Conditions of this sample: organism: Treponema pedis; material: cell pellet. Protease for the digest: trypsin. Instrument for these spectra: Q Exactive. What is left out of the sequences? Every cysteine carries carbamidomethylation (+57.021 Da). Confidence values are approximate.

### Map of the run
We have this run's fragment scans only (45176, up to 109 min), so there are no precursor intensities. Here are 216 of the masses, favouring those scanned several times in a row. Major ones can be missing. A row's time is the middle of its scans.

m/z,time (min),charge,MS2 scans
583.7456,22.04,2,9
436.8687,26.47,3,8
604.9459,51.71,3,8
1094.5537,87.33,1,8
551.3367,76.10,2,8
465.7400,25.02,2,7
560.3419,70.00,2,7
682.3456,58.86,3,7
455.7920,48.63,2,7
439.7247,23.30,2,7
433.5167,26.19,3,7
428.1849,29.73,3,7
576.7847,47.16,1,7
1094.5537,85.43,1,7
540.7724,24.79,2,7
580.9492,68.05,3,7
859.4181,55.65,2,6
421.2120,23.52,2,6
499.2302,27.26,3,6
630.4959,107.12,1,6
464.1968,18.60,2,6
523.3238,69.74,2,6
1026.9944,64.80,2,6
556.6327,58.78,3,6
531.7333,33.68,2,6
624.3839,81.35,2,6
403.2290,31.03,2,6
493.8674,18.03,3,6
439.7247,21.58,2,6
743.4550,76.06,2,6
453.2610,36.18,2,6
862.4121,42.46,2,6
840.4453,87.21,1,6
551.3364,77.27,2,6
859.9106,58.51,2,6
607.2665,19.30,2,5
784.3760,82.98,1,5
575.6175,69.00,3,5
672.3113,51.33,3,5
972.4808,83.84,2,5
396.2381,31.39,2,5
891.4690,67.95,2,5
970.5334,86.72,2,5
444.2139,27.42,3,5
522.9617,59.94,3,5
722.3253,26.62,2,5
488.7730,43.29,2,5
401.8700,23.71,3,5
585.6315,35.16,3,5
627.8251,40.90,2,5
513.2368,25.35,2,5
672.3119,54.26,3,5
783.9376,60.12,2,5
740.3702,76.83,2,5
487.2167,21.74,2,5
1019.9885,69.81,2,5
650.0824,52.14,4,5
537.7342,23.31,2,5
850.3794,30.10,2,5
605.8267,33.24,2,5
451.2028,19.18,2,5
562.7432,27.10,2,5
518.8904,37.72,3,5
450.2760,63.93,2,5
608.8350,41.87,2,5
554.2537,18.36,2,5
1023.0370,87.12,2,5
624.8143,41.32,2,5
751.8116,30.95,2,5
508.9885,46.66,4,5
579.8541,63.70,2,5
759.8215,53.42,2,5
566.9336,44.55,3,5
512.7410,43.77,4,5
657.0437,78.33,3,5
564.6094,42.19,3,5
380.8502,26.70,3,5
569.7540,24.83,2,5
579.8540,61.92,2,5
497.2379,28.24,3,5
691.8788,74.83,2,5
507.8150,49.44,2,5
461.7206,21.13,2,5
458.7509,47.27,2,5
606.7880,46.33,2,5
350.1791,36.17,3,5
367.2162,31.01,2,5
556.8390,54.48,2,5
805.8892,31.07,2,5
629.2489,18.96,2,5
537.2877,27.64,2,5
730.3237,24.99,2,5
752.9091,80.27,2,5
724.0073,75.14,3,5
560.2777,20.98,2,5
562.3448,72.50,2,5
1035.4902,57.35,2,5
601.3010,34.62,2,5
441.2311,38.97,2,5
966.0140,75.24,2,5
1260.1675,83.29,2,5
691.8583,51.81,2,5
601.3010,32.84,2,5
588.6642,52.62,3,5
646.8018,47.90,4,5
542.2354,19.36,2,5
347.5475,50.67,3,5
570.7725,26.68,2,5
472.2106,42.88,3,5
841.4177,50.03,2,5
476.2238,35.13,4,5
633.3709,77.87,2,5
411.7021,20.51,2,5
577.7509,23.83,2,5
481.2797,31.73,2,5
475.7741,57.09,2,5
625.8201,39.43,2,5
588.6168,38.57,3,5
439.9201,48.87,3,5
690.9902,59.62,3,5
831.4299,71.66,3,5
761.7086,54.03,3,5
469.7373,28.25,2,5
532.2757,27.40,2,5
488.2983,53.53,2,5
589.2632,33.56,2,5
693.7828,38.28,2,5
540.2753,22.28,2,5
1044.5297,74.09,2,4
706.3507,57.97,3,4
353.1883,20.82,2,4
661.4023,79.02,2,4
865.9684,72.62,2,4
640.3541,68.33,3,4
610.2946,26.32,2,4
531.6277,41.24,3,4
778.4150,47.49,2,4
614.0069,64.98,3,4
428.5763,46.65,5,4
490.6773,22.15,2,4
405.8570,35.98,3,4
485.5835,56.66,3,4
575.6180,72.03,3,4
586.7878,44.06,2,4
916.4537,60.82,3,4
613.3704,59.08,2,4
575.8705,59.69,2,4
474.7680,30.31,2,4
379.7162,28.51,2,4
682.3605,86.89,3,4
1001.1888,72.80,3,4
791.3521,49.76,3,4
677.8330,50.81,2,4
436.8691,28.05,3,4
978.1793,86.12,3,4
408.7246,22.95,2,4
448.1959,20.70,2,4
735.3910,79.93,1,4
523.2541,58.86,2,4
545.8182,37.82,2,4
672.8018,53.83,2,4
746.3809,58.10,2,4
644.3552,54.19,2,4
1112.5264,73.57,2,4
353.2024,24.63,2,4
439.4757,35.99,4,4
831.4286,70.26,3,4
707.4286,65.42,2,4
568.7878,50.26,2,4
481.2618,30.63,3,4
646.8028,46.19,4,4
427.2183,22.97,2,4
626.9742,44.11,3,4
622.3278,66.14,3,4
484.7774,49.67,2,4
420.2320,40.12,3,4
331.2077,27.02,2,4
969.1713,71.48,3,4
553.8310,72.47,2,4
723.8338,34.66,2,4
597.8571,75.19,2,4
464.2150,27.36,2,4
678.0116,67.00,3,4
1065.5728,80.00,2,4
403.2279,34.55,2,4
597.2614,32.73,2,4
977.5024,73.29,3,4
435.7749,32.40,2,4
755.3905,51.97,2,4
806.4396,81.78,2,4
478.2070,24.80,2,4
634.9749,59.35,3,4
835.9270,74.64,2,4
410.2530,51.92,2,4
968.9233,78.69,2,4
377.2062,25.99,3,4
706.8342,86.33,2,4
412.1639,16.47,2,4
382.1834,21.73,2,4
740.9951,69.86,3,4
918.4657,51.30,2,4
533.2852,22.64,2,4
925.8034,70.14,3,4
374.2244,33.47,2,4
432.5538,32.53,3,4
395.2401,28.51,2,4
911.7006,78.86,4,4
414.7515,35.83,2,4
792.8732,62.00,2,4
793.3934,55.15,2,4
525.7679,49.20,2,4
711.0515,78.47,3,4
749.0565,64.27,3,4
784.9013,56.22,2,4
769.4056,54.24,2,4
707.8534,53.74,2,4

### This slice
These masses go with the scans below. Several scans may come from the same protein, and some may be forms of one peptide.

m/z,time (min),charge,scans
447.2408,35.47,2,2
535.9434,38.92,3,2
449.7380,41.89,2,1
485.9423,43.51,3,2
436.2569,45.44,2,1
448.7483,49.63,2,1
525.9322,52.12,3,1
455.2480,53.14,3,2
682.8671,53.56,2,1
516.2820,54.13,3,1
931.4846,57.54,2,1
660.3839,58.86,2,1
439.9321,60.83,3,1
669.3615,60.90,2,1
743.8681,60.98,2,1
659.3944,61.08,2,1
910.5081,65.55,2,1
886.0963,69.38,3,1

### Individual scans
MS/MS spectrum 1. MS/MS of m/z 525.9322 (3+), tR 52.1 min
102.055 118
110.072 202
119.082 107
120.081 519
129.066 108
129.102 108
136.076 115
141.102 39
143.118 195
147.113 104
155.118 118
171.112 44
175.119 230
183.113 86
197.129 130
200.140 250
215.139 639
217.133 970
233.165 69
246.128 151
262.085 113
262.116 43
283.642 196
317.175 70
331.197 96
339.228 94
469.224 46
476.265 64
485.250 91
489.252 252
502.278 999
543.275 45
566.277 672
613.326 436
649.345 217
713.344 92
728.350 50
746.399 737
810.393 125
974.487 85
Matches:
1. NLTCIFVDHGLMR - very likely, 90%
Fragment ions:
110.07: H immonium
120.08: F immonium
175.12: y1
200.14: a2
476.27: y4
613.33: y5
728.35: y6
810.39: y7-NH3
974.49: y8

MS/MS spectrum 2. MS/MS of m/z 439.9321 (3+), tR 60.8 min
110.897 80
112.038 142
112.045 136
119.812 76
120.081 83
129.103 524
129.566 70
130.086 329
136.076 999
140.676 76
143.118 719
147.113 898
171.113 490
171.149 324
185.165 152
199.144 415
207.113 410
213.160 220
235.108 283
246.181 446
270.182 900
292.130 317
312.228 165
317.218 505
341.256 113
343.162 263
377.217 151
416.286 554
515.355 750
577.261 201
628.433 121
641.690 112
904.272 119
Matches:
1. YAGIGDIIVVAVK - near certain, 99%
Fragment ions:
129.10: y1-H2O
130.09: y1-NH3
136.08: Y immonium
143.12: internal GI-CO
147.11: y1
171.11: internal GI
171.15: internal VV-CO
185.17: internal IV-CO
199.14: internal VV
207.11: a2
213.16: internal IV
235.11: b2
246.18: y2
270.18: internal VVA
292.13: b3
312.23: internal IVV
317.22: y3
343.16: internal GIGD
416.29: y4
515.36: y5
577.26: b6
628.43: y6

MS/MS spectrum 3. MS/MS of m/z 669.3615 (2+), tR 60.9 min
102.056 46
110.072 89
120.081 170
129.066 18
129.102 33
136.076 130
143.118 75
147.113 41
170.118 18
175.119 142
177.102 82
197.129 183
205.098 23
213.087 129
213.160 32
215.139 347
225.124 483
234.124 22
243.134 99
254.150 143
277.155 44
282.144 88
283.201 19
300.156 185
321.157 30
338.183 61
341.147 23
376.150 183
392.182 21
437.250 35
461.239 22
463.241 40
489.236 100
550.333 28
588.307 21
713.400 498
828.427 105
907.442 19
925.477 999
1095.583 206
Matches:
1. ELGLPDYLVYR - near certain, 99%
Fragment ions:
102.06: a1
136.08: Y immonium
175.12: y1
213.09: internal PD
213.16: internal LV
215.14: a2
225.12: b2-H2O
243.13: b2
277.16: internal YL
282.14: b3-H2O
300.16: b3
321.16: y2-NH3
338.18: y2
376.15: internal PDY
392.18: internal DYL
437.25: y3
463.24: y7^2
489.24: internal LPDY
550.33: y4
588.31: internal PDYLV
713.40: y5
828.43: y6
925.48: y7
1095.58: y9

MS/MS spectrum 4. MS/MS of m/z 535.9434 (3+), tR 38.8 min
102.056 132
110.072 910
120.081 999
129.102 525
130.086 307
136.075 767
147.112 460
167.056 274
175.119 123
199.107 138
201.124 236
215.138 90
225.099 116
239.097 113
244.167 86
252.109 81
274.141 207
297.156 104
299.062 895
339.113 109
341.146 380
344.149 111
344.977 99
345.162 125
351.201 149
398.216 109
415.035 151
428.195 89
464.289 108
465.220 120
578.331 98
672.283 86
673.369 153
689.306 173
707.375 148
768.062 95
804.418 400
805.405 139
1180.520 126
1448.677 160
Matches:
1. SHHNVGGLPENIGFK - near certain, 99%
Fragment ions:
102.06: E immonium
110.07: H immonium
120.08: F immonium
129.10: y1-H2O
130.09: y1-NH3
147.11: y1
225.10: b2
252.11: internal HN
341.15: internal PEN
344.15: b3-H2O
345.16: b7^2
351.20: y3
464.29: y4
578.33: y5
672.28: b7-NH3
689.31: b7
707.38: y6
804.42: y7

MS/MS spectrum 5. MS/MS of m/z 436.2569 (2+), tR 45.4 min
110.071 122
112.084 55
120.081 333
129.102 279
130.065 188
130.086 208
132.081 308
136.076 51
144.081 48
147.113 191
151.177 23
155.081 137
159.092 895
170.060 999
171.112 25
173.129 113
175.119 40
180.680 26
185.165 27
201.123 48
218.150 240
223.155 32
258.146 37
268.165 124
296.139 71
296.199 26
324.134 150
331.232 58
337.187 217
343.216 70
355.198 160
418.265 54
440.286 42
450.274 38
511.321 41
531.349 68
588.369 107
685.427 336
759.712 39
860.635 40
Matches:
1. WPGLSIAK - near certain, 99%
Fragment ions:
129.10: y1-H2O
130.09: y1-NH3
147.11: y1
159.09: W immonium
201.12: y2-NH3
218.15: y2
258.15: internal GLS
268.17: internal PGL
331.23: y3
343.22: y7^2
355.20: internal PGLS
418.27: y4
531.35: y5
588.37: y6
685.43: y7

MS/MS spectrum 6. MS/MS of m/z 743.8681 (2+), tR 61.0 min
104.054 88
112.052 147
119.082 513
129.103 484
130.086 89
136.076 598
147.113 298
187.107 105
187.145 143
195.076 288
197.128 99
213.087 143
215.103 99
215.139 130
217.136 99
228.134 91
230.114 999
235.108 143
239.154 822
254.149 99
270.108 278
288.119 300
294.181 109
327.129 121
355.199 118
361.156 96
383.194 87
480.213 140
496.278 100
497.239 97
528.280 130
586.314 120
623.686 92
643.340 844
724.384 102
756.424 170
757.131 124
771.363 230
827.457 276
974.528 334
Matches:
1. TQMLELGADSFFK - near certain, 99%
Fragment ions:
104.05: M immonium
129.10: y1-H2O
130.09: y1-NH3
147.11: y1
213.09: b2-NH3
230.11: b2
294.18: y2
361.16: b3
528.28: y4
771.36: y7
Another precursor seems to contribute: EGTLLFAIGPDNIK (2+), giving b3 288.12, y6 643.34, y7 756.42, y8 827.46, y9 974.53

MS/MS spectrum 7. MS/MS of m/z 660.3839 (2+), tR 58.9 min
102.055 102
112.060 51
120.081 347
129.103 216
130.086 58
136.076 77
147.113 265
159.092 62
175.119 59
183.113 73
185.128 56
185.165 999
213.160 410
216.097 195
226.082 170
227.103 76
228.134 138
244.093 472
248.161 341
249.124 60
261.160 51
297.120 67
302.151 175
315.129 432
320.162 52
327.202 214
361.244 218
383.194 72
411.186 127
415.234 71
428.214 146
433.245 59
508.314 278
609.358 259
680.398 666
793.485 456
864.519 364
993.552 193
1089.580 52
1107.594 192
Matches:
1. VLNEAIATFLTK - near certain, 99%
Fragment ions:
102.06: E immonium
120.08: F immonium
129.10: y1-H2O
130.09: y1-NH3
147.11: y1
185.13: internal AI
185.17: a2
213.16: b2
216.10: internal NE-CO
226.08: internal NE-H2O
228.13: internal LN
244.09: internal NE
248.16: y2
249.12: internal TF
261.16: internal FL
297.12: internal NEA-H2O
302.15: internal ATF-H2O
315.13: internal NEA
320.16: internal ATF
327.20: b3
361.24: y3
428.21: internal LNEA
433.25: internal IATF
508.31: y4
609.36: y5
680.40: y6
793.49: y7
864.52: y8
993.55: y9
1089.58: y10-H2O
1107.59: y10

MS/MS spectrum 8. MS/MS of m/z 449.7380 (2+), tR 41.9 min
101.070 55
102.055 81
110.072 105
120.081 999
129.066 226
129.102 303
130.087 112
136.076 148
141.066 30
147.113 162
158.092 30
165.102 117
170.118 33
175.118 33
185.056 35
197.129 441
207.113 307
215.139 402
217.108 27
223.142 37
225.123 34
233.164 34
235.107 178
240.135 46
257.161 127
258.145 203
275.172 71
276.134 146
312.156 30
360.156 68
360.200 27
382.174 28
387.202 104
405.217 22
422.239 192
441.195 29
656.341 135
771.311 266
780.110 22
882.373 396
Matches:
1. EISFFQK - likely, 80%
2. other - long shot, 20%
Fragment ions:
101.07: Q immonium
102.06: a1
120.08: F immonium
129.10: y1-H2O
130.09: y1-NH3
147.11: y1
207.11: internal SF-CO
215.14: a2
225.12: b2-H2O
235.11: internal SF
257.16: y2-H2O
258.15: y2-NH3
275.17: y2
276.13: internal FQ
312.16: b3-H2O
382.17: internal SFF
405.22: y3-NH3
422.24: y3
656.34: y5

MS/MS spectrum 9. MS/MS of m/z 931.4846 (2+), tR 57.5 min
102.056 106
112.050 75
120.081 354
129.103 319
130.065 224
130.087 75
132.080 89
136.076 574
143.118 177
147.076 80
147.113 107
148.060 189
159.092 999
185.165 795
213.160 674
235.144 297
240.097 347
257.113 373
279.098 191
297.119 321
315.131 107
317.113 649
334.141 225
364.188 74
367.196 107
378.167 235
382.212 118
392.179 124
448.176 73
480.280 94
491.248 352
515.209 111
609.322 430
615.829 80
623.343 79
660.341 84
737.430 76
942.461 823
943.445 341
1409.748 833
Matches:
1. IVYDITSKPPATIEWE - likely, 80%
2. other - long shot, 20%
Fragment ions:
102.06: E immonium
136.08: Y immonium
148.06: y1
159.09: W immonium
185.17: a2
213.16: b2
279.10: internal YD
334.14: y2
367.20: internal PPAT
378.17: internal VYD
392.18: internal YDI
480.28: internal PPATI
491.25: b4
609.32: internal PPATIE
942.46: y8

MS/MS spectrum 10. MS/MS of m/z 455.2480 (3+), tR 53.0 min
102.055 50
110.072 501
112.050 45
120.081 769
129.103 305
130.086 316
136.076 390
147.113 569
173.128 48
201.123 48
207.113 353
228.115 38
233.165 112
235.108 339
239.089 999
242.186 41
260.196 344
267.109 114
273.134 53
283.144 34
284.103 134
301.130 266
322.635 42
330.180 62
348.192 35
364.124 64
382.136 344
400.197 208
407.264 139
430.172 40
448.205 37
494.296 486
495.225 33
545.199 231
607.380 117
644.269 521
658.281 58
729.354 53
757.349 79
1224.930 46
Matches:
1. VYHEDLLSFIK - near certain, 99%
Fragment ions:
102.06: E immonium
110.07: H immonium
120.08: F immonium
129.10: y1-H2O
130.09: y1-NH3
136.08: Y immonium
147.11: y1
173.13: internal LS-CO
201.12: internal LS
207.11: internal SF-CO
235.11: internal SF
242.19: y2-H2O
260.20: y2
267.11: internal HE
273.13: internal YH-CO
301.13: internal YH
322.64: b5^2
330.18: internal LSF-H2O
348.19: internal LSF
364.12: internal HED-H2O
382.14: internal HED
400.20: b3
407.26: y3
430.17: internal YHE
494.30: y4
545.20: internal YHED
607.38: y5
644.27: b5
729.35: a6
757.35: b6

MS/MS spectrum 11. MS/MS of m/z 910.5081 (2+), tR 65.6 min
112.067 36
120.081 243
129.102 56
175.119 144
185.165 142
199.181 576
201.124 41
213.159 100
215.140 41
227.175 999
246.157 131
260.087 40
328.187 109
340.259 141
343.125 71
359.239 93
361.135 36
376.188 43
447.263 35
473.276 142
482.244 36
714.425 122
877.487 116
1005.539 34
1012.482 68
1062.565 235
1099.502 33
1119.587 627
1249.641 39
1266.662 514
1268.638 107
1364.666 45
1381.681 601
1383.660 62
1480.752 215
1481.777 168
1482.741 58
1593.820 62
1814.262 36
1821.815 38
Matches:
1. ILIVDFGGQYNQLIAR - near certain, 99%
Fragment ions:
120.08: F immonium
175.12: y1
185.17: internal IV-CO
199.18: a2
213.16: internal IV
227.18: b2
246.16: y2
328.19: internal IVD
340.26: b3
359.24: y3
714.43: y6
877.49: y7
1005.54: y8
1062.57: y9
1119.59: y10
1249.64: y11-NH3
1266.66: y11
1364.67: y12-NH3
1381.68: y12
1480.75: y13
1593.82: y14

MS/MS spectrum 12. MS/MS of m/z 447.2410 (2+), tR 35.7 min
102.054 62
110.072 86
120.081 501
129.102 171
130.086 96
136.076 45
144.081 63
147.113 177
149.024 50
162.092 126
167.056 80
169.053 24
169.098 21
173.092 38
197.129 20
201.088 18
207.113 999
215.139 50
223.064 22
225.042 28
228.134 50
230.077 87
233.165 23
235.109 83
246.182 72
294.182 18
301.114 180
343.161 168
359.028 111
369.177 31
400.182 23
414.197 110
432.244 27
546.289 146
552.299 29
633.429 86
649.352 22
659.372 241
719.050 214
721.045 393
Matches:
1. SFLNDAVK - near certain, 98%
Fragment ions:
120.08: F immonium
129.10: y1-H2O
130.09: y1-NH3
147.11: y1
207.11: a2
228.13: internal LN
230.08: internal ND
235.11: b2
246.18: y2
301.11: internal NDA
343.16: internal LND
400.18: internal NDAV
414.20: internal LNDA
432.24: y4
546.29: y5
659.37: y6

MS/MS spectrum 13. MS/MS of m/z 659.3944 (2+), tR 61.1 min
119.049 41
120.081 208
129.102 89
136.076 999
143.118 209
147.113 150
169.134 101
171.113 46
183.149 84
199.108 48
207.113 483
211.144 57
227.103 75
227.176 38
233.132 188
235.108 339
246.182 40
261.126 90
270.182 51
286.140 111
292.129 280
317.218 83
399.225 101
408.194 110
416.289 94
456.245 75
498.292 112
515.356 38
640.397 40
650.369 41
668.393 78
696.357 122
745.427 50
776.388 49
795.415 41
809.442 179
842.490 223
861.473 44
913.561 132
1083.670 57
Same neutral mass as scan 2, at another charge and at about the same time. Shared peaks include scan 2's b2, b3, y1, y2, y3, y4 and y5.
Matches:
1. YAGIGDIIVVAVK - near certain, 99%
Fragment ions:
129.10: y1-H2O
136.08: Y immonium
143.12: internal GI-CO
147.11: y1
171.11: internal GI
207.11: a2
227.18: internal II
235.11: b2
246.18: y2
270.18: internal VVA
286.14: internal IGD
292.13: b3
317.22: y3
399.23: internal IGDI
416.29: y4
515.36: y5
1083.67: y11

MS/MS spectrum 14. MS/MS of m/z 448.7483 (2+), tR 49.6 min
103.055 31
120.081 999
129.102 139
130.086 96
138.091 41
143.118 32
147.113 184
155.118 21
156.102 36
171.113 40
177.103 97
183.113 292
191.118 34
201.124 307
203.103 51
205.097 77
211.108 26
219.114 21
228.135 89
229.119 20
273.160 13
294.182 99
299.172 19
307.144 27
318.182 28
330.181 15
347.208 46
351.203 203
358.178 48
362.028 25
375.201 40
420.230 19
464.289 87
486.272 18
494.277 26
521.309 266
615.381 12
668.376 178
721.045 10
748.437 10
Matches:
1. EVFGLGFK - near certain, 99%
Fragment ions:
120.08: F immonium
129.10: y1-H2O
130.09: y1-NH3
143.12: internal GL-CO
147.11: y1
171.11: internal GL
177.10: internal FG-CO
201.12: a2
205.10: internal FG
211.11: b2-H2O
228.14: internal GLG
229.12: b2
294.18: y2
318.18: internal FGL
351.20: y3
358.18: b3-H2O
375.20: internal FGLG
464.29: y4
521.31: y5
668.38: y6

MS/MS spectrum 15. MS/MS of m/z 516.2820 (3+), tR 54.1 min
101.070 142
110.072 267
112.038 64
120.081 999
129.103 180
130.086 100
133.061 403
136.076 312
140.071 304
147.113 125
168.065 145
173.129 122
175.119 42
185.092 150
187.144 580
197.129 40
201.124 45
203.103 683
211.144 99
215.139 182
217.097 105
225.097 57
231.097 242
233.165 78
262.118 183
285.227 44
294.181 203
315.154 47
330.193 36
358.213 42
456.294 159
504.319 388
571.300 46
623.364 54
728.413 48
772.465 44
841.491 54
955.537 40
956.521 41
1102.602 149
Matches:
1. TETIFNLSHPLFK - near certain, 99%
Fragment ions:
110.07: H immonium
120.08: F immonium
129.10: y1-H2O
130.09: y1-NH3
147.11: y1
173.13: internal LS-CO
187.14: internal TI-CO
197.13: internal TI-H2O
201.12: internal LS
203.10: a2
211.14: internal PL
215.14: internal TI
225.10: internal SH
231.10: b2
262.12: internal FN
294.18: y2
358.21: internal PLF
504.32: y4
728.41: y6
841.49: y7
955.54: y8
1102.60: y9

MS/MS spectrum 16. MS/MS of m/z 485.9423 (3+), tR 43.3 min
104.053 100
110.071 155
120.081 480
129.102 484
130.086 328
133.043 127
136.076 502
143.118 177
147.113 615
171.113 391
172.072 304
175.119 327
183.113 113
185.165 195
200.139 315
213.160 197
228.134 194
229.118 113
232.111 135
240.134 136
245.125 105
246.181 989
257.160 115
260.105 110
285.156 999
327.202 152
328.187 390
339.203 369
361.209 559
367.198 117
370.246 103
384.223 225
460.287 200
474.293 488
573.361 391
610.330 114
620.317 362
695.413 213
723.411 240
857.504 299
Matches:
1. QERPVLLCVVSR - very likely, 90%
Fragment ions:
133.04: C(cam) immonium
175.12: y1
245.13: y2-NH3
460.29: y4
610.33: b5
620.32: y5
695.41: a6
723.41: b6
Another precursor seems to contribute: LGNLVIDVK (2+), giving y1 147.11, b2 171.11, y2 246.18, b3 285.16, y3 361.21, y4 474.29, y5 573.36, y8 857.50

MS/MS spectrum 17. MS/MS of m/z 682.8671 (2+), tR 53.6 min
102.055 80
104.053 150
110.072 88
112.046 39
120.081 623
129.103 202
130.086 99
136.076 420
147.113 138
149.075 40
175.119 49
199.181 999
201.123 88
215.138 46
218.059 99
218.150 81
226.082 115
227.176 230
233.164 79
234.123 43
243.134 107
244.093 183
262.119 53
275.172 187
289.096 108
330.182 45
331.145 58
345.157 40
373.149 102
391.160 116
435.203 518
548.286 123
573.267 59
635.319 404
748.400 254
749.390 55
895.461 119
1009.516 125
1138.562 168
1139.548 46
Matches:
1. IIENFLSICGAK - near certain, 99%
Fragment ions:
102.06: E immonium
120.08: F immonium
129.10: y1-H2O
130.09: y1-NH3
147.11: y1
199.18: a2
201.12: y2-NH3
215.14: internal IE-CO
218.06: internal CG
218.15: y2
226.08: internal EN-H2O
227.18: b2
234.12: internal NF-CO
243.13: internal IE
244.09: internal EN
262.12: internal NF
275.17: y3
289.10: internal CGA
331.15: internal ICG
373.15: internal ENF-H2O
391.16: internal ENF
435.20: y4
548.29: y5
635.32: y6
748.40: y7
1009.52: y9
1138.56: y10

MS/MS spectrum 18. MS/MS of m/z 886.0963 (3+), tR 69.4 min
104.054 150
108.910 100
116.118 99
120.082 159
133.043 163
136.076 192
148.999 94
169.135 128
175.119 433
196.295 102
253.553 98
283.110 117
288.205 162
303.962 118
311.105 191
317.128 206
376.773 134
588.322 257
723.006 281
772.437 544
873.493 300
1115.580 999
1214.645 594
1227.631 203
Matches:
1. M(ox)YSALEVANMCGVVNQTAINWIR - likely, 80%
2. MYSALEVANM(ox)CGVVNQTAINWIR - long shot, 5%
The doubt is over which residue is modified.
Fragment ions, assuming the first:
104.05: M immonium
133.04: C(cam) immonium
136.08: Y immonium
175.12: y1
283.11: a2
288.21: y2
311.11: b2
317.13: internal ANM
588.32: y4
772.44: y6
873.49: y7
1115.58: y9
1214.65: y10

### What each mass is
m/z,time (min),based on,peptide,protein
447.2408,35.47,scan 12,SFLNDAVK,guaA
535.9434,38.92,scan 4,SHHNVGGLPENIGFK,guaA
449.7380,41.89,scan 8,EISFFQK (uncertain),-
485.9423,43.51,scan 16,QERPVLLCVVSR,DUF2179 domain-containing protein (S5ZU36)
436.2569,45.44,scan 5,WPGLSIAK,DUF2179 domain-containing protein (S5ZU36)
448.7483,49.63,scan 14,EVFGLGFK,DUF2179 domain-containing protein (S5ZU36)
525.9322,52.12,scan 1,NLTCIFVDHGLMR,guaA
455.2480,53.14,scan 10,VYHEDLLSFIK,DNA-binding response regulator (S6A2K7)
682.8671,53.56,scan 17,IIENFLSICGAK,guaA
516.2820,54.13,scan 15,TETIFNLSHPLFK,guaA
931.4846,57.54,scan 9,IVYDITSKPPATIEWE (uncertain),"guaA, if the peptide is right"
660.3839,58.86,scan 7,VLNEAIATFLTK,DNA-binding response regulator (S6A2K7)
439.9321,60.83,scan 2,YAGIGDIIVVAVK,rplN
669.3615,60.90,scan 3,ELGLPDYLVYR,guaA
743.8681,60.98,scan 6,TQMLELGADSFFK,DNA-binding response regulator (S6A2K7)
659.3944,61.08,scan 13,YAGIGDIIVVAVK,rplN
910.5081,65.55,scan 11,ILIVDFGGQYNQLIAR,guaA
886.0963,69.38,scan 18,M(ox)YSALEVANMCGVVNQTAINWIR (site uncertain),DNA-binding response regulator (S6A2K7)

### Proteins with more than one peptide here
- Scans 1, 3, 4, 11, 12, 15 and 17: 7 peptides of GMP synthase [glutamine-hydrolyzing] (guaA, S5ZS62, Treponema pedis). These scans cover residues 8-23, 109-121, 183-194, 201-208, 243-255, 342-356 and 376-386 of its 511 residues. Scan 9 may belong here too.
- Scans 5, 14 and 16: 3 peptides of DUF2179 domain-containing protein (TPE_1185, S5ZU36, Treponema pedis). These scans cover residues 150-157, 241-252 and 278-285 of its 286 residues.
- Scans 6, 7, 10 and 18: 4 peptides of DNA-binding response regulator (TPE_0270, S6A2K7, Treponema pedis). These scans cover residues 12-34, 50-60, 90-101 and 171-183 of its 201 residues.